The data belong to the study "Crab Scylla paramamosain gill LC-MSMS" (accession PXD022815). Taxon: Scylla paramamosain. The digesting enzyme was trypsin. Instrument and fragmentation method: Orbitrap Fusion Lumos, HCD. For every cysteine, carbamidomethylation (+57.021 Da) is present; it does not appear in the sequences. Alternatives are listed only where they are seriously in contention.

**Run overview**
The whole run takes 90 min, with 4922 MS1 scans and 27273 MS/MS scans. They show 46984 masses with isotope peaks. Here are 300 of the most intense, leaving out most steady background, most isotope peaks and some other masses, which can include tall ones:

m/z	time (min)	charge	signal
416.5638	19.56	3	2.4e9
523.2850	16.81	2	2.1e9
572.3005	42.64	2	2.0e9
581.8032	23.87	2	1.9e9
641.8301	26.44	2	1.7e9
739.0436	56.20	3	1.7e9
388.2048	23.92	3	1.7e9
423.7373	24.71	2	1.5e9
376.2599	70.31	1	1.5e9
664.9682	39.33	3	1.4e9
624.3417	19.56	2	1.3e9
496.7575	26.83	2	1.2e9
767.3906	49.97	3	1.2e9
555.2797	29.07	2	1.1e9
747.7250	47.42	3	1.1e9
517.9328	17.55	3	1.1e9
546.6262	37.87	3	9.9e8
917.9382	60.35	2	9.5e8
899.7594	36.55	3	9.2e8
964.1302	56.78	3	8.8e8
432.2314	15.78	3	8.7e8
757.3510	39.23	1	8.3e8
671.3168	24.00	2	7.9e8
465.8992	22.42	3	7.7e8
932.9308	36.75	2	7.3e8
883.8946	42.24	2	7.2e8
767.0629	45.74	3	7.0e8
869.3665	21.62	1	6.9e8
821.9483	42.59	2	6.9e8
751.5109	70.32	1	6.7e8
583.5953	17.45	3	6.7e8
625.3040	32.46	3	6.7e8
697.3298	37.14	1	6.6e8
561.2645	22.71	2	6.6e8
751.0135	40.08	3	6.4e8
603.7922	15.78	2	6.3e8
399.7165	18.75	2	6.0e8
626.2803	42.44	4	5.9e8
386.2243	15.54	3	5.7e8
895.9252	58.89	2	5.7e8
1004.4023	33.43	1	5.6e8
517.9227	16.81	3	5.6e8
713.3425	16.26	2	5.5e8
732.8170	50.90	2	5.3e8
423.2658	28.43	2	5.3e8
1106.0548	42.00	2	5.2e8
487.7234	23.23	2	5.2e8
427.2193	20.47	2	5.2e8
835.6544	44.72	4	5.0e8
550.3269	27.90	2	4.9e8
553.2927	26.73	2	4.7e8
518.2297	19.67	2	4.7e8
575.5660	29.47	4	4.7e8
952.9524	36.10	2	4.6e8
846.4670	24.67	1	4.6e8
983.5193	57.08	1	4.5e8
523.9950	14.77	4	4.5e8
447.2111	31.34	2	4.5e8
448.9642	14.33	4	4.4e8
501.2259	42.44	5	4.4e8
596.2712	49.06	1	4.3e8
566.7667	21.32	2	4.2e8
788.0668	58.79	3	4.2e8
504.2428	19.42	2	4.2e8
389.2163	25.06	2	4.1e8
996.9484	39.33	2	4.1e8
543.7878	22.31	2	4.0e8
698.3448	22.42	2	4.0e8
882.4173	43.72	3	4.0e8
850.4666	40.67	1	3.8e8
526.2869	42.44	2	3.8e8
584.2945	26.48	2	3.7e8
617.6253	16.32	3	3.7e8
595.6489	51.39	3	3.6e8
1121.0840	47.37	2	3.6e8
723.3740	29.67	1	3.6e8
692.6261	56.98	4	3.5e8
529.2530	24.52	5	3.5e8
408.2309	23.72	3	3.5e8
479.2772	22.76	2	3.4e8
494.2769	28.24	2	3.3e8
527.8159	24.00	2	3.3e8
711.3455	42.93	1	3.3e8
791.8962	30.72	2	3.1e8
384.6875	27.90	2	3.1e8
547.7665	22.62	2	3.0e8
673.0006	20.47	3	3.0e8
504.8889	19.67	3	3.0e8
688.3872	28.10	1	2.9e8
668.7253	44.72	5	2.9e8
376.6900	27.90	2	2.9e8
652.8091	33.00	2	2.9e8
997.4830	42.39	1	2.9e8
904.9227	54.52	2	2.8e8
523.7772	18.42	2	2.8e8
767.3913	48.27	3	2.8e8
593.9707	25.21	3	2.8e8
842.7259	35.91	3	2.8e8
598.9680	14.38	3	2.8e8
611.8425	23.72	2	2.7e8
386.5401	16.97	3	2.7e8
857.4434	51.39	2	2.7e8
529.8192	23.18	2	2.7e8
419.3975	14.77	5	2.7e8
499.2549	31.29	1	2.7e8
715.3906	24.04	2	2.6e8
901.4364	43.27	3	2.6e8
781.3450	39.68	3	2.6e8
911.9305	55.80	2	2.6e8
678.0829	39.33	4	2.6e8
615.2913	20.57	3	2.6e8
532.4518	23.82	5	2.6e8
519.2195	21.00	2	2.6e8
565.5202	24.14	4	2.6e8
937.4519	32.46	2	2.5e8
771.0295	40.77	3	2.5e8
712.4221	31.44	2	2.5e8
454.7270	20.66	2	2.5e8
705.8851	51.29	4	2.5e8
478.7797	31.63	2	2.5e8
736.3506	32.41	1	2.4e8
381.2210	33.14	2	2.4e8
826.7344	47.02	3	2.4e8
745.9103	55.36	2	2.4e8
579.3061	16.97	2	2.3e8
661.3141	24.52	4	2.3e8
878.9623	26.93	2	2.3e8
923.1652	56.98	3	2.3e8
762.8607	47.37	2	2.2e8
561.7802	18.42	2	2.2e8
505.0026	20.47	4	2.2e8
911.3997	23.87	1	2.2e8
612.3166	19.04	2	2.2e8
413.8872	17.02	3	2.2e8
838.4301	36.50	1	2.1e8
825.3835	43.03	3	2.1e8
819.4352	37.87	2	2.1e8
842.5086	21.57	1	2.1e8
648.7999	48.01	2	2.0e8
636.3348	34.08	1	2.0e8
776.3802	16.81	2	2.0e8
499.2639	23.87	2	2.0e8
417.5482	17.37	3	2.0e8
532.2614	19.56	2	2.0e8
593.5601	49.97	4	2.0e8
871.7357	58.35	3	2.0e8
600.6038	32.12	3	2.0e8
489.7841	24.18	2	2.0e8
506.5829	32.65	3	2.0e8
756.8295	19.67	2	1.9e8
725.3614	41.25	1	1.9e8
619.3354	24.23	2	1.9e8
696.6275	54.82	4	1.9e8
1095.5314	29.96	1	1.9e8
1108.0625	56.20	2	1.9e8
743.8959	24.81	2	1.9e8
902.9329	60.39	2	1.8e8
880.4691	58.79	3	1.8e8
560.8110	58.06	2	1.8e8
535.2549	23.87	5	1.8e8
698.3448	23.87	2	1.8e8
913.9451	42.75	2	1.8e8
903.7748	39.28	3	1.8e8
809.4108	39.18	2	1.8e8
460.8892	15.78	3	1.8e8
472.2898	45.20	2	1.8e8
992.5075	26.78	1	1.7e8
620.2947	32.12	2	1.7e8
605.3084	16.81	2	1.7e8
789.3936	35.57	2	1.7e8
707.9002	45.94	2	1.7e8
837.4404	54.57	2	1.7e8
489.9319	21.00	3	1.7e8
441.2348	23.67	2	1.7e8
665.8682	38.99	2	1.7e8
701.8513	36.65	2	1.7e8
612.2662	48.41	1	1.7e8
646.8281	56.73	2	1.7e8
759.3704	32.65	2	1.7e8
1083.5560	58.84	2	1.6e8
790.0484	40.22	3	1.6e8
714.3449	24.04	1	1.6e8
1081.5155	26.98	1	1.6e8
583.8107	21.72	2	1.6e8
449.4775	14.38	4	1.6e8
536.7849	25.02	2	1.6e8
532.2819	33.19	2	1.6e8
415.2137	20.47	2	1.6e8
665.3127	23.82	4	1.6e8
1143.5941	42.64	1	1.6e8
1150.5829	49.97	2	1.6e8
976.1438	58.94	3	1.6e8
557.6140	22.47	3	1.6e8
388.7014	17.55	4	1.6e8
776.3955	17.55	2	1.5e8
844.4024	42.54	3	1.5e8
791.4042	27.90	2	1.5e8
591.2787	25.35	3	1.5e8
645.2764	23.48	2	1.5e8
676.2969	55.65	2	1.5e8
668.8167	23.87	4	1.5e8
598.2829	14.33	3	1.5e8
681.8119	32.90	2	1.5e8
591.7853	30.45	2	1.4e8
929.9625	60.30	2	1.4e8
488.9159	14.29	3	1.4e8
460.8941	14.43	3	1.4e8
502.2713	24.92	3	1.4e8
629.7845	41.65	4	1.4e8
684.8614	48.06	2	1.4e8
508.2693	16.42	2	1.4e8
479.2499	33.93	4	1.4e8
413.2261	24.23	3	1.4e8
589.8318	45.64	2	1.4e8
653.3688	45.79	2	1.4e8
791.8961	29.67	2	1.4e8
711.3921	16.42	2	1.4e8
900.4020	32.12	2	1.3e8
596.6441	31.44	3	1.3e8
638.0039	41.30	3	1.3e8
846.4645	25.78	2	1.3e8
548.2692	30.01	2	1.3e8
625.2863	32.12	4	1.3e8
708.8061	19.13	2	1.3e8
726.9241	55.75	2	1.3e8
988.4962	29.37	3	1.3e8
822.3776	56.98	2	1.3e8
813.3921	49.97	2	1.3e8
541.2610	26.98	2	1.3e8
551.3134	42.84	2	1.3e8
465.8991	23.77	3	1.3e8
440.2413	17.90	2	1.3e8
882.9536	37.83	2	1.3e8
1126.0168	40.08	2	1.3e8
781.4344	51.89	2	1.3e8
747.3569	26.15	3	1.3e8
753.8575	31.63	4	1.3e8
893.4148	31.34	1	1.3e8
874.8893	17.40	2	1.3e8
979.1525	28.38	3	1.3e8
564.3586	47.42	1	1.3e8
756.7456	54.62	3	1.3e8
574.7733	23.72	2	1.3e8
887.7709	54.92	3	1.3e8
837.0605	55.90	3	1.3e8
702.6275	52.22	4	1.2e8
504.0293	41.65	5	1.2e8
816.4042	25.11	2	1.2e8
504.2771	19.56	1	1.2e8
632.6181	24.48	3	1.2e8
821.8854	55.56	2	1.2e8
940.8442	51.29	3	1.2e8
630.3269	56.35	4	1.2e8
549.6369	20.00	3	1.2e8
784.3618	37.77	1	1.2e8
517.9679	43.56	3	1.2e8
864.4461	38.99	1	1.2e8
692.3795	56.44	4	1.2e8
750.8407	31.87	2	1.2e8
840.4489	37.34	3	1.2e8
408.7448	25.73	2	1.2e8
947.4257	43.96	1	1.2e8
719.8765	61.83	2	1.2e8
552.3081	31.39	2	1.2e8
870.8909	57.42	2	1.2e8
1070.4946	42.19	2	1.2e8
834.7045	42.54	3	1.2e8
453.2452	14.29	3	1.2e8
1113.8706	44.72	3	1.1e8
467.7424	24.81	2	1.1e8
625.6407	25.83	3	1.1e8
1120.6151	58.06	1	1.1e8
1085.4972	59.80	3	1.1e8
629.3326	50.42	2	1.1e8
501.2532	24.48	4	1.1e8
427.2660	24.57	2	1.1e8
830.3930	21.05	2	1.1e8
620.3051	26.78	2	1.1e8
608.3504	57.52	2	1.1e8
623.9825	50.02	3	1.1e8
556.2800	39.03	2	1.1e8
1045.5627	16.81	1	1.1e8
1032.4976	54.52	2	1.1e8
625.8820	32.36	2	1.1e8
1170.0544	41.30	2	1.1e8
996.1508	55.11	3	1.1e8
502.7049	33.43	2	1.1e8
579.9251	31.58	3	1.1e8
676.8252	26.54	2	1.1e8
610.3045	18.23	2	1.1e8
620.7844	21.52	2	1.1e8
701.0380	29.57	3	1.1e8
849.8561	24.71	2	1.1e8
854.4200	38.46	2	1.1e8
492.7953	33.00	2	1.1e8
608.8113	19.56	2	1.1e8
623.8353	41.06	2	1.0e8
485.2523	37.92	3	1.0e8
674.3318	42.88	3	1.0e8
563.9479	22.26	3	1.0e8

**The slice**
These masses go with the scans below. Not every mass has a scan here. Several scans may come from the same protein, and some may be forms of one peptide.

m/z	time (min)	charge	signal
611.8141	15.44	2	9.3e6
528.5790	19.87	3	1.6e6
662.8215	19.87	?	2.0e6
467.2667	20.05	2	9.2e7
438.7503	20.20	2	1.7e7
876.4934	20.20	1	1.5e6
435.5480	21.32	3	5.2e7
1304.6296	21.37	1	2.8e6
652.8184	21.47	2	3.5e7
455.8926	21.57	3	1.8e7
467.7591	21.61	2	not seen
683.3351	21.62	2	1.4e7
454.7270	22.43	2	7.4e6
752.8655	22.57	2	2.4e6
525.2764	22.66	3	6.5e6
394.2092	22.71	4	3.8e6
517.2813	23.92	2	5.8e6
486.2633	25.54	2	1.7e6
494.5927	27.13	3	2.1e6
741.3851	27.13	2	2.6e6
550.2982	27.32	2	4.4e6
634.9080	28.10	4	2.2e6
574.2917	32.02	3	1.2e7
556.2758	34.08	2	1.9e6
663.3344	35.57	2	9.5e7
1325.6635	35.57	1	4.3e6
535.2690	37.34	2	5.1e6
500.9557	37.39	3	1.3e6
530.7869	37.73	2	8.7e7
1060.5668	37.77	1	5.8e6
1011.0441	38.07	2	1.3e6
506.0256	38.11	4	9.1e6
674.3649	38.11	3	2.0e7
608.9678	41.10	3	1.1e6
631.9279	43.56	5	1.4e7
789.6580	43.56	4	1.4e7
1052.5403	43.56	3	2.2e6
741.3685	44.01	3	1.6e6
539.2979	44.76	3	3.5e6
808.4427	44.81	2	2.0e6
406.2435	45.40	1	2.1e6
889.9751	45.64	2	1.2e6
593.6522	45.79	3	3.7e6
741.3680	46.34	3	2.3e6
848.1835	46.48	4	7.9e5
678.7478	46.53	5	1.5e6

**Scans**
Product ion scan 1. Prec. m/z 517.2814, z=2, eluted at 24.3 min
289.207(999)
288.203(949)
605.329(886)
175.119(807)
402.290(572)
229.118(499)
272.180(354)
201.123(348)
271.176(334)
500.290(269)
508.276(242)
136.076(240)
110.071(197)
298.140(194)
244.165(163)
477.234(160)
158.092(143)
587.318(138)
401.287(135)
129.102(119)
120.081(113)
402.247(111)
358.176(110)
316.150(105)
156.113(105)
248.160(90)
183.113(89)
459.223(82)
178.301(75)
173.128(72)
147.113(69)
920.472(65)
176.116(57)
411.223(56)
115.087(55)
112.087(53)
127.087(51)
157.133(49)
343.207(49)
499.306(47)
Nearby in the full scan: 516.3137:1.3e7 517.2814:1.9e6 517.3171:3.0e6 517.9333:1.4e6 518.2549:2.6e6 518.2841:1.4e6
Putative peptide: IDSLPPYTK [confident]
Peak assignments: 129.102: y1-H2O, 136.076: immonium Y, 147.113: y1, 201.123: a2, 229.118: b2, 248.160: y2, 298.140: b3-H2O, 316.150: b3, 358.176: internal-PPY, 411.223: y3, 459.223: internal-PPYT, 508.276: y4, 587.318: y5-H2O, 605.329: y5, 920.472: y8

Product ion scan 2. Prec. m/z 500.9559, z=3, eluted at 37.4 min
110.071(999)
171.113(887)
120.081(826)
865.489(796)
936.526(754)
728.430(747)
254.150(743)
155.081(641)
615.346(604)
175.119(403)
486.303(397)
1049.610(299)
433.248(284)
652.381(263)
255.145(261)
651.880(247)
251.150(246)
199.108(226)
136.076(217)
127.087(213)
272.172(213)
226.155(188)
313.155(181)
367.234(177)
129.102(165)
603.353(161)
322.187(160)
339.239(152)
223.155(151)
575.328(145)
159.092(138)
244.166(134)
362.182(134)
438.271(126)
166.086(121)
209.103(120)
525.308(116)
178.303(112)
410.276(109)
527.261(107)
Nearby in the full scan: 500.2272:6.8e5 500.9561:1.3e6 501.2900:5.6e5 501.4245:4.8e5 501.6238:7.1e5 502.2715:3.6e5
Putative peptide: TPPGVLAHLETLPR [confident]
Peak assignments: 110.071: immonium H, 127.087: internal-PG-CO, 155.081: internal-PG, 171.113: a2, 175.119: y1, 199.108: b2, 209.103: internal-AH, 223.155: internal-HL-CO, 251.150: internal-HL, 254.150: internal-PGV, 255.145: y2-NH3, 272.172: y2, 322.187: internal-LAH, 367.234: internal-PGVL, 433.248: y7++, 438.271: internal-PGVLA, 486.303: y4, 525.308: y9++, 575.328: internal-PGVLAH, 603.353: y11++, 615.346: y5, 651.880: y12++, 652.381: y12++ iso1, 728.430: y6, 865.489: y7, 936.526: y8, 1049.610: y9

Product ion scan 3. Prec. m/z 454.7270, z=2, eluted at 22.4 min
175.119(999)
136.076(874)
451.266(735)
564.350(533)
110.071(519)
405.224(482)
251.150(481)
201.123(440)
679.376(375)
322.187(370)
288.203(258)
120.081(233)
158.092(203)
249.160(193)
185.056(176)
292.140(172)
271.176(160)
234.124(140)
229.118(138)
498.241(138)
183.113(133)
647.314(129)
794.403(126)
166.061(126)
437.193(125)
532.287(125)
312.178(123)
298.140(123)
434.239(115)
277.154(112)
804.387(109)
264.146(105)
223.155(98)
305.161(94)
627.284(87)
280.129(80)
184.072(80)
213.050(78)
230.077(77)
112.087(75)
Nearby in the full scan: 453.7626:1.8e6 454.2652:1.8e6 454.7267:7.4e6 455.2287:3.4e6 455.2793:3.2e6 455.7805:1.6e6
Putative peptide: NDDIYLR [confident]
Peak assignments: 112.087: immonium R-NH3, 136.076: immonium Y, 158.092: y1-NH3, 175.119: y1, 201.123: internal-DI-CO, 213.050: b2-NH3, 229.118: internal-DI, 230.077: b2, 249.160: internal-IY-CO, 271.176: y2-NH3, 277.154: internal-IY, 288.203: y2, 434.239: y3-NH3, 451.266: y3, 564.350: y4, 679.376: y5, 794.403: y6

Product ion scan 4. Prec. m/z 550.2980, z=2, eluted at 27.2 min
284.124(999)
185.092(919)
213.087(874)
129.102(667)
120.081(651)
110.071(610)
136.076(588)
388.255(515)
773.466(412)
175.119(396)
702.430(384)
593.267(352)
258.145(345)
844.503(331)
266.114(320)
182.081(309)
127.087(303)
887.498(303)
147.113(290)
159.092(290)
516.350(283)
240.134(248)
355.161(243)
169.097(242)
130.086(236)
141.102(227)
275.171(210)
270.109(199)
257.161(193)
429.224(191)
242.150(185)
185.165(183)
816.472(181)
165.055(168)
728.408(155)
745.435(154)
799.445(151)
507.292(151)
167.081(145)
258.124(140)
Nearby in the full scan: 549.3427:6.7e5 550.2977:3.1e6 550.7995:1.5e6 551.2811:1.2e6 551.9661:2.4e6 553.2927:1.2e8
Putative peptide: DPAAWK[+43.0058]LQK [likely]
Peak assignments: 129.102: y1-H2O, 130.086: y1-NH3, 141.102: internal-PA-CO, 147.113: y1, 159.092: immonium W, 169.097: internal-PA, 185.092: a2, 213.087: b2, 240.134: internal-PAA, 242.150: internal-LQ, 257.161: y2-H2O, 258.124: internal-AW, 258.145: y2-NH3, 266.114: b3-H2O, 275.171: y2, 284.124: b3, 355.161: b4, 388.255: y3, 429.224: internal-AWK[+43.0058], 728.408: y5-NH3, 745.435: y5, 799.445: y6-NH3, 816.472: y6

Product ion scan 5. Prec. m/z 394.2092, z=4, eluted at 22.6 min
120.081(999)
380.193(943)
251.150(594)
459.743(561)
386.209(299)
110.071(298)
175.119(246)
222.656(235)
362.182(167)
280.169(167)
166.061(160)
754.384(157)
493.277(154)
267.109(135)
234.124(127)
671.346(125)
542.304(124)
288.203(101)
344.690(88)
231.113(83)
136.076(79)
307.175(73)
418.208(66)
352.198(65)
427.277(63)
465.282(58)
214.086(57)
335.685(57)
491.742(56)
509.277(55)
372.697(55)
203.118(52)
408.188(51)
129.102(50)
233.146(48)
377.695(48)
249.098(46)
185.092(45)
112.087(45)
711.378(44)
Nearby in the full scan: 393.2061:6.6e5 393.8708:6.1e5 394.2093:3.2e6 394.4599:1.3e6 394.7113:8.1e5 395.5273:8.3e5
Putative peptide: IHEIVFM[+15.9949]EDRIR [confident]
Peak assignments: 110.071: immonium H, 112.087: immonium R-NH3, 120.081: immonium F, 175.119: y1, 222.656: y3++, 249.098: internal-HE-H2O, 251.150: b2, 267.109: internal-HE, 280.169: y4++, 288.203: y2, 335.685: y5-H2O++, 344.690: y5++, 352.198: a3, 362.182: b3-H2O, 380.193: b3, 386.209: y6-CH4SO++, 418.208: y6++, 427.277: y3-NH3, 459.743: y7-CH4SO++, 465.282: a4, 491.742: y7++, 493.277: b4, 542.304: y4-NH3, 671.346: y5-NH3

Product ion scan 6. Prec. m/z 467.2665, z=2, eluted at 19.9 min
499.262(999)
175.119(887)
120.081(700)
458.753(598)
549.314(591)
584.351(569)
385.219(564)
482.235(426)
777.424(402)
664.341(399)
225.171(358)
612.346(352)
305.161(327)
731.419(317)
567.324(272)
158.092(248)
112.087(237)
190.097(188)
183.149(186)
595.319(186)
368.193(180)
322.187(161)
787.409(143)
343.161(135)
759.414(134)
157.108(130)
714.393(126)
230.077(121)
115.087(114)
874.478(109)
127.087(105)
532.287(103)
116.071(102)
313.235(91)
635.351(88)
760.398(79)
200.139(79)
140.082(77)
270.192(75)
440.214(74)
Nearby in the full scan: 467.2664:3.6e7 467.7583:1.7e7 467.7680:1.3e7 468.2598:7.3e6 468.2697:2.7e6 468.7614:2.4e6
Putative peptide: RIDNIFR [confident]
Peak assignments: 112.087: immonium R-NH3, 120.081: immonium F, 157.108: y1-H2O, 158.092: y1-NH3, 175.119: y1, 230.077: internal-DN, 270.192: b2, 305.161: y2-NH3, 322.187: y2, 343.161: internal-IDN, 368.193: b3-NH3, 385.219: b3, 458.753: parent-NH3++, 482.235: b4-NH3, 499.262: b4, 532.287: y4-NH3, 549.314: y4, 584.351: a5, 595.319: b5-NH3, 612.346: b5, 664.341: y5, 731.419: a6, 759.414: b6, 760.398: y6-NH3, 777.424: y6

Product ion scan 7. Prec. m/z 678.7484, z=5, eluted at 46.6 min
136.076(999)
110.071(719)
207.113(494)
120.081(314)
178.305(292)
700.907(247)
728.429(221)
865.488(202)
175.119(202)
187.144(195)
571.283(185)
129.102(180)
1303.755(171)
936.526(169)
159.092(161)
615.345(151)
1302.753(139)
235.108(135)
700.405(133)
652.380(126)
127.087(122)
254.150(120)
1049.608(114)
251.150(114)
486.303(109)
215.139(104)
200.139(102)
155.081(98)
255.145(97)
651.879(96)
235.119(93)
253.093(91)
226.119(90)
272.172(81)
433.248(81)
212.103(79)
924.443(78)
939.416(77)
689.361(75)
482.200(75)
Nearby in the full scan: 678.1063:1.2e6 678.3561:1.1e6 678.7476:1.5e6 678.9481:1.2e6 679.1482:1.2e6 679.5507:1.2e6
Against scan 2, the neutral mass is about 1888.86 Da heavier. The peaks in common include that scan's y4, y5, y6, y7, y7++, y8, y9 and y12++.
Putative peptide: AYTILDHQTDPNNKYDTPPGVLAHLETLPR [probable]
Peak assignments: 110.071: immonium H, 127.087: internal-PG-CO, 136.076: immonium Y, 155.081: internal-PG, 175.119: y1, 187.144: internal-TI-CO, 207.113: a2, 212.103: internal-PN, 215.139: internal-TI, 235.108: b2, 251.150: internal-HL, 253.093: internal-DH, 254.150: internal-PGV, 255.145: y2-NH3, 272.172: y2, 433.248: y7++, 482.200: internal-DHQT, 486.303: y4, 615.345: y5, 651.879: y12++, 652.380: y12++ iso1, 700.405: y13++, 728.429: y6, 865.488: y7, 936.526: y8, 1049.608: y9, 1302.753: y12, 1303.755: y12 iso1

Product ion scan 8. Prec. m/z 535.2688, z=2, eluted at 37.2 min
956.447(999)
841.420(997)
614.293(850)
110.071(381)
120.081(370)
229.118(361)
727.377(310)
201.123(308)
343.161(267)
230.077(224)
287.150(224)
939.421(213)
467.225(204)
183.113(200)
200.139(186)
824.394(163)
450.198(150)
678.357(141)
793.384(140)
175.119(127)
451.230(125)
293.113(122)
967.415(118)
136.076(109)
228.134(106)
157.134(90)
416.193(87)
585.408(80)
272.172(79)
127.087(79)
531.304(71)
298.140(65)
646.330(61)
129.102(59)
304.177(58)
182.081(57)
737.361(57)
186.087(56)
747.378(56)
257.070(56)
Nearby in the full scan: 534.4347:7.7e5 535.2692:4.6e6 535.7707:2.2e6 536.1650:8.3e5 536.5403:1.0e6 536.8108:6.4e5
Putative peptide: IDNIFREY [confident]
Peak assignments: 120.081: immonium F, 136.076: immonium Y, 182.081: y1, 200.139: internal-NI-CO, 201.123: a2, 228.134: internal-NI, 229.118: b2, 230.077: internal-DN, 293.113: y2-H2O, 304.177: internal-FR, 343.161: b3, 450.198: y3-NH3, 467.225: y3, 531.304: internal-NIFR, 614.293: y4, 727.377: y5, 824.394: y6-NH3, 841.420: y6, 939.421: y7-NH3, 956.447: y7

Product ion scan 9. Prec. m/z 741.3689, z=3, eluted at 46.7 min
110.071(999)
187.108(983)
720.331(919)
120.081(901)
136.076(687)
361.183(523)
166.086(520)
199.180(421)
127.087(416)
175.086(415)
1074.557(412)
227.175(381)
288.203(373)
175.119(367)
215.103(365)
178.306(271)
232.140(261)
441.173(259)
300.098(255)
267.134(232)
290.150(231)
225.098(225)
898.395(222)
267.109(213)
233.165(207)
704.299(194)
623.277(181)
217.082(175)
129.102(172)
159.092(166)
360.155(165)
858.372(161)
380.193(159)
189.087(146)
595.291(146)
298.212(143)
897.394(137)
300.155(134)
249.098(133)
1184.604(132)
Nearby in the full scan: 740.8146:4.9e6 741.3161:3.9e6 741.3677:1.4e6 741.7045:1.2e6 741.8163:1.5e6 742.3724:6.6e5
Putative peptide: ILAM[+15.9949]PYRDGN[+0.9840]GAIIPFDEGR [probable]
Peak assignments: 120.081: immonium F, 136.076: immonium Y, 175.119: y1, 199.180: a2, 227.175: b2, 232.140: y2, 298.212: b3, 360.155: internal-PFD, 361.183: y3, 595.291: y11++, 623.277: y5, 704.299: internal-PYRDGN[+0.9840], 720.331: y6, 1074.557: y10

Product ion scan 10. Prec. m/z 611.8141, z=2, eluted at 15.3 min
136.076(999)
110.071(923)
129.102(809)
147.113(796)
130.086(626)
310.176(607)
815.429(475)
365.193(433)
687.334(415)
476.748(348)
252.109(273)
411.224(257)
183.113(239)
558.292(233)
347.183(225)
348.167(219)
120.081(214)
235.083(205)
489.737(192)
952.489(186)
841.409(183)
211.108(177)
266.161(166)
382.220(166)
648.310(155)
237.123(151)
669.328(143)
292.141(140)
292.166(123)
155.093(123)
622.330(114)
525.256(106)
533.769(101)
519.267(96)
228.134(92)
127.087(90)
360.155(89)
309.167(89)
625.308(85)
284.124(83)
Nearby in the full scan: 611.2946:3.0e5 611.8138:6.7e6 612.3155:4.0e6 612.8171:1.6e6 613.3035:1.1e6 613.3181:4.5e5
Putative peptide: no confident match

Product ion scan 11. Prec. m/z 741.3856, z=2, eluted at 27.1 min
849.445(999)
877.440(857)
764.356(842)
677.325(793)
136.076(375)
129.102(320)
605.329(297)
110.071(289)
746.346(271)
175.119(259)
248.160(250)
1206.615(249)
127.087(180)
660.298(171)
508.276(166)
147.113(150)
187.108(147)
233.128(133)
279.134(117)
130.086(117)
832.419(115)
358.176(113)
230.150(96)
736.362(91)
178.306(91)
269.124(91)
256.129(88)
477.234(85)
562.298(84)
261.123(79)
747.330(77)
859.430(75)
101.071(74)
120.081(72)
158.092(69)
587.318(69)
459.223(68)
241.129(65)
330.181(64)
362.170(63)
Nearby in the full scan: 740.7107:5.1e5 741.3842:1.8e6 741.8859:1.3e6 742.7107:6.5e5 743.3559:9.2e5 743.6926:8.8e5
Compared with scan 1, this peptide measures about 448.21 Da heavier. Recurring here: scan 1's y1, y2, y4 and y5. Shifted by that mass: scan 1's b2 to 677.325 (b5 here), b3 to 764.356 (b6 here).
Putative peptide: REYIDSLPPYTK [confident]
Peak assignments: 129.102: y1-H2O, 130.086: y1-NH3, 136.076: immonium Y, 147.113: y1, 230.150: y2-H2O, 233.128: internal-PY-CO, 248.160: y2, 261.123: internal-PY, 269.124: b2-NH3, 358.176: internal-PPY, 362.170: internal-PYT, 459.223: internal-PPYT, 508.276: y4, 562.298: b4, 587.318: y5-H2O, 605.329: y5, 660.298: b5-NH3, 677.325: b5, 736.362: a6, 746.346: b6-H2O, 747.330: b6-NH3, 764.356: b6, 849.445: a7, 859.430: b7-H2O, 877.440: b7

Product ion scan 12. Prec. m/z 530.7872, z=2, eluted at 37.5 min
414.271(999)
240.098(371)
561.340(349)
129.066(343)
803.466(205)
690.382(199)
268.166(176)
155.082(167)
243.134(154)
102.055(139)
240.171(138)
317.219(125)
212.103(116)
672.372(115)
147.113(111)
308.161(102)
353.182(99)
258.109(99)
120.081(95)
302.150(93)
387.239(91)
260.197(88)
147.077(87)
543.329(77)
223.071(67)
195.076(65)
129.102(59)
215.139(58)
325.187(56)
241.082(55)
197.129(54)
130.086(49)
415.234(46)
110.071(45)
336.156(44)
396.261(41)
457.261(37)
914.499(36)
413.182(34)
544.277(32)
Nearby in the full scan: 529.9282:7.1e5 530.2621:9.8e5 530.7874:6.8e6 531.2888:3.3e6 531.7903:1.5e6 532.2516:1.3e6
Putative peptide: EQLEFPGIK [confident]
Peak assignments: 102.055: a1, 120.081: immonium F, 129.102: y1-H2O, 130.086: y1-NH3, 147.113: y1, 155.082: internal-PG, 215.139: internal-LE-CO, 240.098: b2-H2O, 241.082: b2-NH3, 243.134: internal-LE, 258.109: b2, 260.197: y2, 268.166: internal-PGI, 302.150: internal-FPG, 317.219: y3, 353.182: b3-H2O, 396.261: y4-H2O, 414.271: y4, 415.234: internal-FPGI, 457.261: y8-H2O++, 561.340: y5, 672.372: y6-H2O, 690.382: y6, 803.466: y7, 914.499: y8-NH3

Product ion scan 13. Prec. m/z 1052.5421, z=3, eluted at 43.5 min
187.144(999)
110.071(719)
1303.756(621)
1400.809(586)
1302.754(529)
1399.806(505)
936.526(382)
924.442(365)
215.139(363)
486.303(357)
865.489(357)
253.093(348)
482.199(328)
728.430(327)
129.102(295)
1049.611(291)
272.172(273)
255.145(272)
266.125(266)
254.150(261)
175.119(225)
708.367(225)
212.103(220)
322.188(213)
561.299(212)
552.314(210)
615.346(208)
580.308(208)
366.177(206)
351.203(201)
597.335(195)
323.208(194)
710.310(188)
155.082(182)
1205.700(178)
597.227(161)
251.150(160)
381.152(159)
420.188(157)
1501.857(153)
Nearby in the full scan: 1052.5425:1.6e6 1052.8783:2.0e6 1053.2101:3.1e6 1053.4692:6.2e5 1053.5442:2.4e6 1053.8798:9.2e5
Relative to scan 7, this peptide measures about 234.10 Da lighter. The peaks in common include that scan's y2, y4, y5, y6, y7, y8, y9 and y12.
Putative peptide: TILDHQTDPNNKYDTPPGVLAHLETLPR [confident]
Peak assignments: 110.071: immonium H, 155.082: internal-PG, 175.119: y1, 187.144: a2, 212.103: internal-PN, 215.139: b2, 251.150: internal-HL, 253.093: internal-DH, 254.150: internal-PGV, 255.145: y2-NH3, 266.125: internal-HQ, 272.172: y2, 322.188: internal-LAH, 351.203: internal-PPGV, 366.177: internal-LDH, 381.152: internal-DHQ, 482.199: internal-DHQT, 486.303: y4, 552.314: a5, 580.308: b5, 597.335: y5-H2O, 615.346: y5, 708.367: b6, 728.430: y6, 865.489: y7, 924.442: b8, 936.526: y8, 1049.611: y9, 1205.700: y11, 1302.754: y12, 1303.756: y12 iso1, 1399.806: y13, 1400.809: y13 iso1

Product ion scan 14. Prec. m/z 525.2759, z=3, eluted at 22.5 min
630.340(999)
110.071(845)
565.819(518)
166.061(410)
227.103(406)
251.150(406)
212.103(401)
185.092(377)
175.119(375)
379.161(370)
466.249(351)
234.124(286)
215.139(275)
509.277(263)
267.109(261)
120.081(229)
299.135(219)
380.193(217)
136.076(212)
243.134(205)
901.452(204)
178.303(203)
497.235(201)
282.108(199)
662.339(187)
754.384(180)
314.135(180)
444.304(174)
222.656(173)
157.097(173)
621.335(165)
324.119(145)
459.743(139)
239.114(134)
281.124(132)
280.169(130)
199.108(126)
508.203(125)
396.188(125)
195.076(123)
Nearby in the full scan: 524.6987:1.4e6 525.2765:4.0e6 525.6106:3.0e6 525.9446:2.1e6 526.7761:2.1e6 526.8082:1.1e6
Same neutral mass as scan 5, at another charge and at about the same time. Shared peaks include scan 5's b2, b3, y1, y3++ and y4++.
Putative peptide: IHEIVFM[+15.9949]EDRIR [probable]
Peak assignments: 110.071: immonium H, 120.081: immonium F, 175.119: y1, 222.656: y3++, 251.150: b2, 280.169: y4++, 380.193: b3, 444.304: y3, 630.340: y10-CH4SO++, 662.339: y10++

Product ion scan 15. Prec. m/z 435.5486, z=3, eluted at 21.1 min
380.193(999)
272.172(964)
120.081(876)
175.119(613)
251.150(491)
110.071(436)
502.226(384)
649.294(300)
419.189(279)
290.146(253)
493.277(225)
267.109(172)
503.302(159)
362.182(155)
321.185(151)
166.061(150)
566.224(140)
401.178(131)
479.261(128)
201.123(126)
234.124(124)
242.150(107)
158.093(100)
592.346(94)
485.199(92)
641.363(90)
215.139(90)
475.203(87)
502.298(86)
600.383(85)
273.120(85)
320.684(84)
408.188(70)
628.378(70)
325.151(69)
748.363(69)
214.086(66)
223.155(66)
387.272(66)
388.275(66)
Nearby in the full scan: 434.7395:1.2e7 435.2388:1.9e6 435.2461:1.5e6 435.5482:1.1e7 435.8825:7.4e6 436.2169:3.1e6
Relative to scan 14, the neutral mass is about 269.18 Da lighter. Recurring here: that scan's b2, b3 and y1.
Putative peptide: IHEIVFM[+15.9949]EDR [confident]
Peak assignments: 110.071: immonium H, 120.081: immonium F, 158.093: y1-NH3, 175.119: y1, 223.155: a2, 251.150: b2, 267.109: internal-HE, 273.120: y2-NH3, 290.146: y2, 362.182: b3-H2O, 380.193: b3, 401.178: y3-H2O, 419.189: y3, 479.261: internal-HEIV, 493.277: b4, 502.226: y4-CH4SO, 566.224: y4, 592.346: b5, 649.294: y5-CH4SO, 748.363: y6-CH4SO

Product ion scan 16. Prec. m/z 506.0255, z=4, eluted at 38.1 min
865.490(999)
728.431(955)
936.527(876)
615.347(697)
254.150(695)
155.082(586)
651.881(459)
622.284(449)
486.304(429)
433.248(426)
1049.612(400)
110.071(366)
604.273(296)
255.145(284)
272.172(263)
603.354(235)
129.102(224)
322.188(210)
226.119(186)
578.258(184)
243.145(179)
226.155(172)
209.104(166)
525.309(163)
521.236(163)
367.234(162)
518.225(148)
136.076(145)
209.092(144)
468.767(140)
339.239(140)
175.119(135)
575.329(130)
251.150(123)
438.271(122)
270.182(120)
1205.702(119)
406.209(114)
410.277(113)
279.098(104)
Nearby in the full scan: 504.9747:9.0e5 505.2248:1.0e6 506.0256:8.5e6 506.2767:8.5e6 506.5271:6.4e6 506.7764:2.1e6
Relative to scan 2, this peptide measures about 520.23 Da heavier. Recurring here: that scan's y6, y7, y7++, y8, y9, y9++, y11++ and y12++.
Putative peptide: NKYDTPPGVLAHLETLPR [confident]
Peak assignments: 110.071: immonium H, 136.076: immonium Y, 155.082: internal-PG, 175.119: y1, 209.104: internal-AH, 226.119: b2-NH3, 243.145: b2, 251.150: internal-HL, 254.150: internal-PGV, 255.145: y2-NH3, 270.182: internal-GVL, 272.172: y2, 279.098: internal-YD, 322.188: internal-LAH, 367.234: internal-PGVL, 406.209: b3, 433.248: y7++, 438.271: internal-PGVLA, 468.767: y8++, 486.304: y4, 521.236: b4, 525.309: y9++, 575.329: internal-PGVLAH, 603.354: y11++, 604.273: b5-H2O, 615.347: y5, 622.284: b5, 651.881: y12++, 728.431: y6, 865.490: y7, 936.527: y8, 1049.612: y9, 1205.702: y11

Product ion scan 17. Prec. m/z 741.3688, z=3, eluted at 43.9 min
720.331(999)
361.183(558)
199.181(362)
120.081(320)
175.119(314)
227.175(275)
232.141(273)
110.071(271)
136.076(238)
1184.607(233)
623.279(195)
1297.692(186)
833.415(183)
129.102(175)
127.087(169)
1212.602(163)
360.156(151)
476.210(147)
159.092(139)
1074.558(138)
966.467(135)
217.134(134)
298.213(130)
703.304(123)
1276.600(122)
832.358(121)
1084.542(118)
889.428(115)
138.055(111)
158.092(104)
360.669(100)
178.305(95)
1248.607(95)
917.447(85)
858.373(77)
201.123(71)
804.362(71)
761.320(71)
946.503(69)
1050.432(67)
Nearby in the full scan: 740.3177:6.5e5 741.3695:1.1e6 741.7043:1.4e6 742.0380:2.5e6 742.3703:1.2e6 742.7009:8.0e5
Same precursor as scan 9, but 3 min earlier. The peaks in common include that scan's b2, b3, y1, y2, y3, y5, y6 and y10.
Putative peptide: ILAM[+15.9949]PYRDGN[+0.9840]GAIIPFDEGR [probable]
Peak assignments: 120.081: immonium F, 136.076: immonium Y, 158.092: y1-NH3, 175.119: y1, 199.181: a2, 227.175: b2, 232.141: y2, 298.213: b3, 360.156: internal-PFD, 360.669: y6++, 361.183: y3, 476.210: y4, 623.279: y5, 703.304: y6-NH3, 720.331: y6, 833.415: y7, 889.428: y16++, 946.503: y8, 1074.558: y10, 1084.542: b10-CH4SO, 1212.602: b12-CH4SO, 1248.607: a12, 1276.600: b12

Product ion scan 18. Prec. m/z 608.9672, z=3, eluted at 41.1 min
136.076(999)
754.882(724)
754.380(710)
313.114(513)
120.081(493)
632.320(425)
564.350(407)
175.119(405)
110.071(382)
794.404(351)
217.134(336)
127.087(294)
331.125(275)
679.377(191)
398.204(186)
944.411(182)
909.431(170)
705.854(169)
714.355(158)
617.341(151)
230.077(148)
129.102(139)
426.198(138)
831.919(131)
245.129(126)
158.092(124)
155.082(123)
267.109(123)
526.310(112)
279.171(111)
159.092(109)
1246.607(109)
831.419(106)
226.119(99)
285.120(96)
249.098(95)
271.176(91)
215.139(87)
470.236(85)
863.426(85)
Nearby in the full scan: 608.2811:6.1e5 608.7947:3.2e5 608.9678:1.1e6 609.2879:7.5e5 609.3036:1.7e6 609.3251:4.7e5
Against scan 3, the neutral mass is about 916.44 Da heavier. Shared peaks include that scan's y1, y4, y5 and y6.
Putative peptide: YGPPFPTRN[+0.9840]DDIYLR [confident]
Peak assignments: 120.081: immonium F, 127.087: internal-GP-CO, 136.076: immonium Y, 155.082: internal-GP, 158.092: y1-NH3, 175.119: y1, 217.134: internal-PF-CO, 245.129: internal-PF, 271.176: y2-NH3, 470.236: internal-PTRN[+0.9840], 564.350: y4, 632.320: y10++, 679.377: y5, 705.854: y11++, 714.355: internal-PFPTRN[+0.9840], 754.380: y12++, 754.882: y12++ iso1, 794.404: y6, 831.419: y14++, 831.919: y14++ iso1, 909.431: y7, 1246.607: y10-NH3

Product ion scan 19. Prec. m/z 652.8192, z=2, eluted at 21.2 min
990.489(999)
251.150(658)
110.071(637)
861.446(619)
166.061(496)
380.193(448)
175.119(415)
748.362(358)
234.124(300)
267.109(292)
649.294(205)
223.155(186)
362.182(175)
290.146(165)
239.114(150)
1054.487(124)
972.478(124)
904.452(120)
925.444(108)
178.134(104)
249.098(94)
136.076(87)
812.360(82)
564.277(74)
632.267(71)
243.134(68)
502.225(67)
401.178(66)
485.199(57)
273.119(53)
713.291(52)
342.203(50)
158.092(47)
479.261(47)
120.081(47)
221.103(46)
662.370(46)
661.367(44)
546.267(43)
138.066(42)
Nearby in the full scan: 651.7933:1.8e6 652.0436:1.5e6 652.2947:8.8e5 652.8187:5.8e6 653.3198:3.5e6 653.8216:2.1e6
Same neutral mass as scan 15, at another charge and at about the same time. Shared peaks include that scan's b2, b3, y1 and y2.
Putative peptide: IHEIVFM[+15.9949]EDR [confident]
Peak assignments: 110.071: immonium H, 120.081: immonium F, 158.092: y1-NH3, 175.119: y1, 223.155: a2, 239.114: internal-HE-CO, 243.134: internal-EI, 249.098: internal-HE-H2O, 251.150: b2, 267.109: internal-HE, 273.119: y2-NH3, 290.146: y2, 342.203: internal-EIV, 362.182: b3-H2O, 380.193: b3, 401.178: y3-H2O, 479.261: internal-HEIV, 502.225: y4-CH4SO, 649.294: y5-CH4SO, 713.291: y5, 748.362: y6-CH4SO, 812.360: y6, 861.446: y7-CH4SO, 925.444: y7, 990.489: y8-CH4SO, 1054.487: y8

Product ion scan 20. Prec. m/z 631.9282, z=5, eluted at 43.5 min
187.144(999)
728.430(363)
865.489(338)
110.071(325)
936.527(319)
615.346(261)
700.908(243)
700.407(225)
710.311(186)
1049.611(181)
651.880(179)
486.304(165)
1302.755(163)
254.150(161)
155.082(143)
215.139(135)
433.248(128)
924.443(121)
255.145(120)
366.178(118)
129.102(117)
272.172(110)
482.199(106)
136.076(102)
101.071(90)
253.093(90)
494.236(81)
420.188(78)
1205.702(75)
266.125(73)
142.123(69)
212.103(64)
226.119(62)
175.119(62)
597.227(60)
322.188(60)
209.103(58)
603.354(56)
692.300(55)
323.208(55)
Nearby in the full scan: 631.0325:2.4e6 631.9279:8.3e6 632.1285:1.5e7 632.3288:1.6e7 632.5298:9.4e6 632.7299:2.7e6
The same neutral mass as scan 13, in a different charge state and at about the same time. The peaks in common include scan 13's y4, y5, y6, y7, y8, y9, y11 and y12.
Putative peptide: TILDHQTDPNNKYDTPPGVLAHLETLPR [probable]
Peak assignments: 101.071: immonium Q, 110.071: immonium H, 136.076: immonium Y, 155.082: internal-PG, 175.119: y1, 187.144: a2, 209.103: internal-AH, 212.103: internal-PN, 215.139: b2, 253.093: internal-DH, 254.150: internal-PGV, 255.145: y2-NH3, 266.125: internal-HQ, 272.172: y2, 322.188: internal-LAH, 366.178: internal-LDH, 433.248: y7++, 482.199: internal-DHQT, 486.304: y4, 494.236: internal-LDHQ, 603.354: y11++, 615.346: y5, 651.880: y12++, 700.407: y13++, 700.908: y13++ iso1, 728.430: y6, 865.489: y7, 924.443: b8, 936.527: y8, 1049.611: y9, 1205.702: y11, 1302.755: y12

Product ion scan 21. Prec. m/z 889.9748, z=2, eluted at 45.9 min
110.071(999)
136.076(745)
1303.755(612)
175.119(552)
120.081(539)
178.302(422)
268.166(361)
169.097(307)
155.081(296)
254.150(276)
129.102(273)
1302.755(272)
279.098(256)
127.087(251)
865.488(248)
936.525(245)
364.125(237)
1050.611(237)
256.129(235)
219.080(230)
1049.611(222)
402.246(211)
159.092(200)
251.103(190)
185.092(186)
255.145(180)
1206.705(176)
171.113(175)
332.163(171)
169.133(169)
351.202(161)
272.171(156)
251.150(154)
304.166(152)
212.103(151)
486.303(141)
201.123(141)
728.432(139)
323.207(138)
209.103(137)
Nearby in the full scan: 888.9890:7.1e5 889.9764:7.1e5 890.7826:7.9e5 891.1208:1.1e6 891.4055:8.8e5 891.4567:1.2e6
Against scan 16, this peptide measures about 242.14 Da lighter. Recurring here: that scan's y1, y2, y4, y6, y7, y8 and y9. Shifted by that mass: scan 16's b4 to 279.098 (b2 here).
Putative peptide: YDTPPGVLAHLETLPR [confident]
Peak assignments: 110.071: immonium H, 136.076: immonium Y, 175.119: y1, 251.103: a2, 254.150: internal-PGV, 255.145: y2-NH3, 272.171: y2, 279.098: b2, 351.202: internal-PPGV, 486.303: y4, 728.432: y6, 865.488: y7, 936.525: y8, 1049.611: y9, 1050.611: y9 iso1, 1302.755: y12

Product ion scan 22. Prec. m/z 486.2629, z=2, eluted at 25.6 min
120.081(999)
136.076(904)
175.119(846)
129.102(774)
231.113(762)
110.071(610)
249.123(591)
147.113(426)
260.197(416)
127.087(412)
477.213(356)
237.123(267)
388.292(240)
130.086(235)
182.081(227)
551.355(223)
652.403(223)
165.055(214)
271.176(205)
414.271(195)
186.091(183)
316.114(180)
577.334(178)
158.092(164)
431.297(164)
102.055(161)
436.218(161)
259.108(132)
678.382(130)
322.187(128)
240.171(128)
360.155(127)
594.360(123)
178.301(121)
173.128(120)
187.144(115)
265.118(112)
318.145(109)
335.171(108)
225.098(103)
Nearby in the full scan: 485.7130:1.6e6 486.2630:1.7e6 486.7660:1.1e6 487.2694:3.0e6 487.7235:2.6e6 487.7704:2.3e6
Putative peptide: EFTYK[+43.0058]IK [probable]
Peak assignments: 102.055: a1, 120.081: immonium F, 129.102: y1-H2O, 130.086: y1-NH3, 136.076: immonium Y, 147.113: y1, 237.123: internal-TY-CO, 249.123: a2, 259.108: b2-H2O, 260.197: y2, 265.118: internal-TY, 335.171: internal-YK[+43.0058], 360.155: b3-H2O, 414.271: y3-NH3, 431.297: y3, 436.218: internal-TYK[+43.0058], 577.334: y4-NH3, 594.360: y4, 678.382: y5-NH3

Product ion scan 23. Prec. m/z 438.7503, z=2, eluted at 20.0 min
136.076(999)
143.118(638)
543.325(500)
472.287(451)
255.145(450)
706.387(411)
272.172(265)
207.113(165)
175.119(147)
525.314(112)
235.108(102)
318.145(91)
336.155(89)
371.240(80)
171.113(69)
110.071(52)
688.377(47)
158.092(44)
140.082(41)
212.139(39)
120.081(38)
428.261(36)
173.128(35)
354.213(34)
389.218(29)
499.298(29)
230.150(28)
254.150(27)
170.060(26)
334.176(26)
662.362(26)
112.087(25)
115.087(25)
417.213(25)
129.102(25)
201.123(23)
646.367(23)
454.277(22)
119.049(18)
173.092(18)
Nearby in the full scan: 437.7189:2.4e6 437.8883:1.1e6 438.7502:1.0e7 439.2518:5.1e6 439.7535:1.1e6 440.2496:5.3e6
Putative peptide: GIYATVPR [confident]
Peak assignments: 112.087: immonium R-NH3, 136.076: immonium Y, 143.118: a2, 158.092: y1-NH3, 171.113: b2, 173.092: internal-AT, 173.128: internal-TV-CO, 175.119: y1, 201.123: internal-TV, 207.113: internal-YA-CO, 235.108: internal-YA, 255.145: y2-NH3, 272.172: y2, 318.145: internal-YAT-H2O, 334.176: b3, 336.155: internal-YAT, 354.213: y3-NH3, 371.240: y3, 454.277: y4-H2O, 472.287: y4, 525.314: y5-H2O, 543.325: y5, 688.377: y6-H2O, 706.387: y6

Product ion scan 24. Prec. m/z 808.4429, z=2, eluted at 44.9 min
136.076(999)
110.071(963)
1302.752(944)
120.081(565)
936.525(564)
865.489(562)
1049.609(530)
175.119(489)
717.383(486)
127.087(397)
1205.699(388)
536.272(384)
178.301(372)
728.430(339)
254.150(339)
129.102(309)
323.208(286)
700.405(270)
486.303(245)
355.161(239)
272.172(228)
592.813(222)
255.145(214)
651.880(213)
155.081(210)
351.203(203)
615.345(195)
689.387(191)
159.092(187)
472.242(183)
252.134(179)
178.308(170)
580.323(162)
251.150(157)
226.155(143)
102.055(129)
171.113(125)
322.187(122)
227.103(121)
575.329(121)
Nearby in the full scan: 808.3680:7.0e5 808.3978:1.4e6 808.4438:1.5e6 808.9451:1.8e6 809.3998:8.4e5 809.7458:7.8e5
Compared with scan 2, this peptide measures about 115.03 Da heavier. Shared peaks include scan 2's y2, y4, y5, y6, y7, y8, y9 and y12++.
Putative peptide: DTPPGVLAHLETLPR [confident]
Peak assignments: 102.055: immonium E, 110.071: immonium H, 127.087: internal-PG-CO, 155.081: internal-PG, 175.119: y1, 251.150: internal-HL, 252.134: internal-PPG, 254.150: internal-PGV, 255.145: y2-NH3, 272.172: y2, 322.187: internal-LAH, 351.203: internal-PPGV, 486.303: y4, 575.329: internal-PGVLAH, 615.345: y5, 651.880: y12++, 700.405: y13++, 728.430: y6, 865.489: y7, 936.525: y8, 1049.609: y9, 1205.699: y11, 1302.752: y12

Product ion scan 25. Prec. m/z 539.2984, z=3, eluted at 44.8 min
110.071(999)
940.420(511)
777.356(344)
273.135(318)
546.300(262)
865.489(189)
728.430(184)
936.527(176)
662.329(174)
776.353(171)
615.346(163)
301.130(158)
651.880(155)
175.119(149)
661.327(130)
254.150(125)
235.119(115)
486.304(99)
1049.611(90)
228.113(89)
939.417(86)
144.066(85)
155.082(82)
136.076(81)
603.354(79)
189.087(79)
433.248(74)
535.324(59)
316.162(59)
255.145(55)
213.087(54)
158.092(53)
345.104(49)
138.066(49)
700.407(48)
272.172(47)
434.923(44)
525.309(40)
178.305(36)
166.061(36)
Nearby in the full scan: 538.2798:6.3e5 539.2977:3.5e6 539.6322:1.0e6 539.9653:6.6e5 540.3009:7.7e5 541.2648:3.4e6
Same neutral mass as scan 24, at another charge and at about the same time. The peaks in common include that scan's y4, y5, y6, y7, y8, y9, y12++ and y13++.
Putative peptide: DTPPGVLAHLETLPR [confident]
Peak assignments: 110.071: immonium H, 155.082: internal-PG, 158.092: y1-NH3, 175.119: y1, 189.087: a2, 254.150: internal-PGV, 255.145: y2-NH3, 272.172: y2, 433.248: y7++, 434.923: y12+++, 486.304: y4, 525.309: y9++, 535.324: internal-PPGVLA, 603.354: y11++, 615.346: y5, 651.880: y12++, 700.407: y13++, 728.430: y6, 865.489: y7, 936.527: y8, 1049.611: y9

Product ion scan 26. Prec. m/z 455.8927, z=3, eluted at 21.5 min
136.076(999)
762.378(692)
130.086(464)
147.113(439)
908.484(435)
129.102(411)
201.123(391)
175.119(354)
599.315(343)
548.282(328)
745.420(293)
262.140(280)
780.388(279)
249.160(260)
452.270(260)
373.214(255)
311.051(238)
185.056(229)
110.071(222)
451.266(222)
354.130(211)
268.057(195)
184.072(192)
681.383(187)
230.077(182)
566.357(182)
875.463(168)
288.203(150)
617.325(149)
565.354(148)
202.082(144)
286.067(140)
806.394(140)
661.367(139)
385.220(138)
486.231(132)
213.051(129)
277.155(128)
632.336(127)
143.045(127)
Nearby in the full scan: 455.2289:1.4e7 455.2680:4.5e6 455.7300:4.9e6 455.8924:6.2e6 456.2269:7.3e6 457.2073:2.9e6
Compared with scan 3, this peptide measures about 457.22 Da heavier. The peaks in common include scan 3's b2. Shifted by that mass: scan 3's y1 to 632.336 (y5 here), y2 to 745.420 (y6 here), y3 to 908.484 (y7 here).
Putative peptide: NDDIYLRDVDK [confident]
Peak assignments: 129.102: y1-H2O, 130.086: y1-NH3, 136.076: immonium Y, 147.113: y1, 202.082: a2, 213.051: b2-NH3, 230.077: b2, 262.140: y2, 373.214: y6++, 385.220: internal-LRD, 486.231: internal-RDVD, 548.282: internal-YLRD, 632.336: y5, 745.420: y6, 908.484: y7

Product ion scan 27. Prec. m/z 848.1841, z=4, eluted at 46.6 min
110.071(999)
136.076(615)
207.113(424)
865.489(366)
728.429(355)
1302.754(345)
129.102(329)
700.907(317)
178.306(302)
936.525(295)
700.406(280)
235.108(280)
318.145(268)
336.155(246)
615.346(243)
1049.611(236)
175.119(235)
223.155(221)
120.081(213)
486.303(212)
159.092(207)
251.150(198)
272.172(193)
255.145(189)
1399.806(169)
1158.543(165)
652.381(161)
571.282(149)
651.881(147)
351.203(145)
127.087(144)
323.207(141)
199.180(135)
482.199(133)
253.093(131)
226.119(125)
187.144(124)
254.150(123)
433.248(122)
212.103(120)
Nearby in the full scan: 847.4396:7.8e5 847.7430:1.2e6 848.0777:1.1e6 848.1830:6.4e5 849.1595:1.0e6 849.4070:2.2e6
Same neutral mass as scan 7, in a different charge state and at about the same time. Shared peaks include scan 7's y6, y7, y7++, y8, y9, y12, y12++ and y13++.
Putative peptide: AYTILDHQTDPNNKYDTPPGVLAHLETLPR [probable]
Peak assignments: 110.071: immonium H, 136.076: immonium Y, 175.119: y1, 207.113: a2, 212.103: internal-PN, 223.155: internal-HL-CO, 235.108: b2, 251.150: internal-HL, 253.093: internal-DH, 254.150: internal-PGV, 255.145: y2-NH3, 272.172: y2, 318.145: b3-H2O, 336.155: b3, 351.203: internal-PPGV, 433.248: y7++, 482.199: internal-DHQT, 486.303: y4, 615.346: y5, 651.881: y12++, 652.381: y12++ iso1, 700.406: y13++, 700.907: y13++ iso1, 728.429: y6, 865.489: y7, 936.525: y8, 1049.611: y9, 1158.543: b10, 1302.754: y12, 1399.806: y13

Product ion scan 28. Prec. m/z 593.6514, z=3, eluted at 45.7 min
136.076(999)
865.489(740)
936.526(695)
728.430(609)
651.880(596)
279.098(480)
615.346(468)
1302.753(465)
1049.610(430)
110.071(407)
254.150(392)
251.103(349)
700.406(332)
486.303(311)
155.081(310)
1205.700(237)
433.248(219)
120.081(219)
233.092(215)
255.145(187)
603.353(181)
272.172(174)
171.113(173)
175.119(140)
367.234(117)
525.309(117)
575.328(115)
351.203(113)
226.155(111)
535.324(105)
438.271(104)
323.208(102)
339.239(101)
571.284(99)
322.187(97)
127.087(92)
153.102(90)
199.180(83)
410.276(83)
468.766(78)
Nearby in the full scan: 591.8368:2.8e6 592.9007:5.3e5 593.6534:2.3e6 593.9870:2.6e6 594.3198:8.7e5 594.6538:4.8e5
The same neutral mass as scan 21, at another charge and at about the same time. Recurring here: that scan's y1, y2, y4, y6, y7, y8, y9 and y12.
Putative peptide: YDTPPGVLAHLETLPR [confident]
Peak assignments: 110.071: immonium H, 127.087: internal-PG-CO, 136.076: immonium Y, 155.081: internal-PG, 175.119: y1, 251.103: a2, 254.150: internal-PGV, 255.145: y2-NH3, 272.172: y2, 279.098: b2, 322.187: internal-LAH, 351.203: internal-PPGV, 367.234: internal-PGVL, 433.248: y7++, 438.271: internal-PGVLA, 468.766: y8++, 486.303: y4, 525.309: y9++, 535.324: internal-PPGVLA, 575.328: internal-PGVLAH, 603.353: y11++, 615.346: y5, 651.880: y12++, 700.406: y13++, 728.430: y6, 865.489: y7, 936.526: y8, 1049.610: y9, 1205.700: y11, 1302.753: y12

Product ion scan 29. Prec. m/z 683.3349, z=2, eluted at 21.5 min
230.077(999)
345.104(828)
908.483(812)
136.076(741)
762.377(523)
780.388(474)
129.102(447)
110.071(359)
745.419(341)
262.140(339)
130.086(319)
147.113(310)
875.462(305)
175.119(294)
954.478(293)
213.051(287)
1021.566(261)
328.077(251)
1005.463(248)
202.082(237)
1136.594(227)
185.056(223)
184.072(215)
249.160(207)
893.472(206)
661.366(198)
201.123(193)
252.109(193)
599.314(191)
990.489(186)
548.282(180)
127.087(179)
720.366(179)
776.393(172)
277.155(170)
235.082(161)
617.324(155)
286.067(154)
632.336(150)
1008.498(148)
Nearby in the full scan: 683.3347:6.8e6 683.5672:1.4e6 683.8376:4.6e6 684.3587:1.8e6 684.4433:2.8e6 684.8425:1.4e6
Same neutral mass as scan 26, at another charge and at about the same time. Recurring here: scan 26's b2, y1, y2, y5, y6 and y7.
Putative peptide: NDDIYLRDVDK [confident]
Peak assignments: 129.102: y1-H2O, 130.086: y1-NH3, 136.076: immonium Y, 147.113: y1, 202.082: a2, 213.051: b2-NH3, 230.077: b2, 249.160: internal-IY-CO, 262.140: y2, 277.155: internal-IY, 328.077: b3-NH3, 345.104: b3, 548.282: internal-YLRD, 632.336: y5, 745.419: y6, 908.483: y7, 1005.463: b8, 1021.566: y8, 1136.594: y9

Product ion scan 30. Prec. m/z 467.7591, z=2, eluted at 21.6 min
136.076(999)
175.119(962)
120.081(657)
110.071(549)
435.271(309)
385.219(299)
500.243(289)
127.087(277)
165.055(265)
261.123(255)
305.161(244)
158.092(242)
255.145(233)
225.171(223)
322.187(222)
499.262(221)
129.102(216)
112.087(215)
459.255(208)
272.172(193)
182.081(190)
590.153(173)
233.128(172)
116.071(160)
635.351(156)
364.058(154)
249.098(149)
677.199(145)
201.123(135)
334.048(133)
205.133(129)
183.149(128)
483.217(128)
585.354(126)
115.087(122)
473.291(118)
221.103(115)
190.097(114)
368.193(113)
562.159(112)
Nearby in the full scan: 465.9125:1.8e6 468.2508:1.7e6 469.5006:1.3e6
Relative to scan 6, this peptide measures about 0.99 Da heavier. The peaks in common include that scan's b3, y1 and y2. Moved by the same mass: scan 6's b4 to 500.243.
Putative peptide: RIDN[+0.9840]IFR [confident]
Peak assignments: 112.087: immonium R-NH3, 120.081: immonium F, 158.092: y1-NH3, 175.119: y1, 305.161: y2-NH3, 322.187: y2, 368.193: b3-NH3, 385.219: b3, 435.271: y3, 483.217: b4-NH3, 500.243: b4

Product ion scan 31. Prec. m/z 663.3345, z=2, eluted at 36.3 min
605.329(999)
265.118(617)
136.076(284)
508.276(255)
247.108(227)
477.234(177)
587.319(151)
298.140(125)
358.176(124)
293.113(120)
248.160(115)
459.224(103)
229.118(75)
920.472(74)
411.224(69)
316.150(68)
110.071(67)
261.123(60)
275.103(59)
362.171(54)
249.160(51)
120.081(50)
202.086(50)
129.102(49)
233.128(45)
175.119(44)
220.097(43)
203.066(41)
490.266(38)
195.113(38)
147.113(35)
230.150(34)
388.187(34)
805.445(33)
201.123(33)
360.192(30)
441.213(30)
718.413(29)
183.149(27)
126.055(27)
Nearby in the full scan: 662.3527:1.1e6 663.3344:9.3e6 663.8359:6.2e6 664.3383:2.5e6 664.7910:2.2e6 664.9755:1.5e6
Relative to scan 11, the neutral mass is about 156.10 Da lighter. Recurring here: that scan's y1, y2, y4 and y5.
Putative peptide: EYIDSLPPYTK [confident]
Peak assignments: 129.102: y1-H2O, 136.076: immonium Y, 147.113: y1, 195.113: internal-PP, 201.123: internal-SL, 203.066: internal-DS, 229.118: internal-ID, 230.150: y2-H2O, 233.128: internal-PY-CO, 248.160: y2, 261.123: internal-PY, 265.118: a2, 275.103: b2-H2O, 293.113: b2, 298.140: internal-IDS-H2O, 316.150: internal-IDS, 358.176: internal-PPY, 362.171: internal-PYT, 388.187: b3-H2O, 411.224: y3, 459.224: internal-PPYT, 490.266: y4-H2O, 508.276: y4, 587.319: y5-H2O, 605.329: y5, 718.413: y6, 805.445: y7, 920.472: y8

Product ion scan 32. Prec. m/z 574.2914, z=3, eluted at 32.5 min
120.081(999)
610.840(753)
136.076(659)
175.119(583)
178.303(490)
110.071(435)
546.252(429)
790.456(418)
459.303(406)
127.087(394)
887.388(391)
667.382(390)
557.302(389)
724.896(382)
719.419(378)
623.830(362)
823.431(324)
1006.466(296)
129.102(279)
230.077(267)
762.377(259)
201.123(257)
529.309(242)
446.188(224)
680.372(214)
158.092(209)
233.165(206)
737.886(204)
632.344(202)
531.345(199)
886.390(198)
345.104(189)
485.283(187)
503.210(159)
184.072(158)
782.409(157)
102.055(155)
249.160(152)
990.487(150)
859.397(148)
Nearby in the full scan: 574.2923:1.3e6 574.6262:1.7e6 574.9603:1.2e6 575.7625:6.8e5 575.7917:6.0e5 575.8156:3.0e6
Putative peptide: none found

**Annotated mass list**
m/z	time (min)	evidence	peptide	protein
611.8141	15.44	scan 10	not assigned	-
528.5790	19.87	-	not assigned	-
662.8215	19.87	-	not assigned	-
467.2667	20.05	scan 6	RIDNIFR	Cryptocyanin (A0AAW0UFM7)
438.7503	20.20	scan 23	GIYATVPR	Cryptocyanin (A0AAW0UFM7)
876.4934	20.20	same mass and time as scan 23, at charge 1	GIYATVPR	Cryptocyanin (A0AAW0UFM7)
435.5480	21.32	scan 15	IHEIVFM[+15.9949]EDR	Cryptocyanin (A0AAW0UFM7)
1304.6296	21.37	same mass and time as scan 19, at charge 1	IHEIVFM[+15.9949]EDR	Cryptocyanin (A0AAW0UFM7)
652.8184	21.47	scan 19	IHEIVFM[+15.9949]EDR	Cryptocyanin (A0AAW0UFM7)
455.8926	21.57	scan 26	NDDIYLRDVDK	Cryptocyanin (A0AAW0UFM7)
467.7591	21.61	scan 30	RIDN[+0.9840]IFR	Cryptocyanin (A0AAW0UFM7)
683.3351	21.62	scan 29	NDDIYLRDVDK	Cryptocyanin (A0AAW0UFM7)
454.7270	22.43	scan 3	NDDIYLR	Cryptocyanin (A0AAW0UFM7)
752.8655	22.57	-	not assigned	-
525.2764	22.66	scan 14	IHEIVFM[+15.9949]EDRIR	Cryptocyanin (A0AAW0UFM7)
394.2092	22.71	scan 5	IHEIVFM[+15.9949]EDRIR	Cryptocyanin (A0AAW0UFM7)
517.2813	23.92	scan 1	IDSLPPYTK	Cryptocyanin (A0AAW0UFM7)
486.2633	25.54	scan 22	EFTYK[+43.0058]IK	Cryptocyanin (A0AAW0UFM7)
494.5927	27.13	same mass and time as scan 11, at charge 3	REYIDSLPPYTK	Cryptocyanin (A0AAW0UFM7)
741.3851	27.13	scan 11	REYIDSLPPYTK	Cryptocyanin (A0AAW0UFM7)
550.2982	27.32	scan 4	DPAAWK[+43.0058]LQK (uncertain)	Cryptocyanin (A0AAW0UFM7), if the peptide is right
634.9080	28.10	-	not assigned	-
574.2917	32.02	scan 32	not assigned	-
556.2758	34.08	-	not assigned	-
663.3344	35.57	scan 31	EYIDSLPPYTK	Cryptocyanin (A0AAW0UFM7)
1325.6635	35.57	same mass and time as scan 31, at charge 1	EYIDSLPPYTK	Cryptocyanin (A0AAW0UFM7)
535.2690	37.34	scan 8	IDNIFREY	Cryptocyanin (A0AAW0UFM7)
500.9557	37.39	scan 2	TPPGVLAHLETLPR	Cryptocyanin (A0AAW0UFM7)
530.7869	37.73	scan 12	EQLEFPGIK	Cryptocyanin (A0AAW0UFM7)
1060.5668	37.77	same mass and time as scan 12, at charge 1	EQLEFPGIK	Cryptocyanin (A0AAW0UFM7)
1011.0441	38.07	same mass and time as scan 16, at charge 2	NKYDTPPGVLAHLETLPR	Cryptocyanin (A0AAW0UFM7)
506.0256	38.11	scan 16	NKYDTPPGVLAHLETLPR	Cryptocyanin (A0AAW0UFM7)
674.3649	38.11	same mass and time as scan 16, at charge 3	NKYDTPPGVLAHLETLPR	Cryptocyanin (A0AAW0UFM7)
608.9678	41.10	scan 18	YGPPFPTRN[+0.9840]DDIYLR	Cryptocyanin (A0AAW0UFM7)
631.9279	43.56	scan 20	TILDHQTDPNNKYDTPPGVLAHLETLPR	Cryptocyanin (A0AAW0UFM7)
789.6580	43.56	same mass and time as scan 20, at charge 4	TILDHQTDPNNKYDTPPGVLAHLETLPR	Cryptocyanin (A0AAW0UFM7)
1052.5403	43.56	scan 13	TILDHQTDPNNKYDTPPGVLAHLETLPR	Cryptocyanin (A0AAW0UFM7)
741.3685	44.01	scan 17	ILAM[+15.9949]PYRDGN[+0.9840]GAIIPFDEGR	Cryptocyanin (A0AAW0UFM7)
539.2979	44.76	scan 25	DTPPGVLAHLETLPR	Cryptocyanin (A0AAW0UFM7)
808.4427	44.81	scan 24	DTPPGVLAHLETLPR	Cryptocyanin (A0AAW0UFM7)
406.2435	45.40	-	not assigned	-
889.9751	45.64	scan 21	YDTPPGVLAHLETLPR	Cryptocyanin (A0AAW0UFM7)
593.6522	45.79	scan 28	YDTPPGVLAHLETLPR	Cryptocyanin (A0AAW0UFM7)
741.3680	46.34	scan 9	ILAM[+15.9949]PYRDGN[+0.9840]GAIIPFDEGR	Cryptocyanin (A0AAW0UFM7)
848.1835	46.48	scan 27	AYTILDHQTDPNNKYDTPPGVLAHLETLPR	Cryptocyanin (A0AAW0UFM7)
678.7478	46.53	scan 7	AYTILDHQTDPNNKYDTPPGVLAHLETLPR	Cryptocyanin (A0AAW0UFM7)

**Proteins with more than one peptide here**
- Scans 1, 2, 3, 5, 6, 7, 8, 9, 11, 12, 13, 14, 15, 16, 17, 18, 19, 20, 21, 22, 23, 24, 25, 26, 27, 28, 29, 30 and 31: 20 peptides of Cryptocyanin (O3P69_003807, A0AAW0UFM7). These scans cover residues 305-323, 327-338, 388-417, 427-453, 489-496, 501-507 and 522-541 of its 694 residues. Scan 4 may belong here too.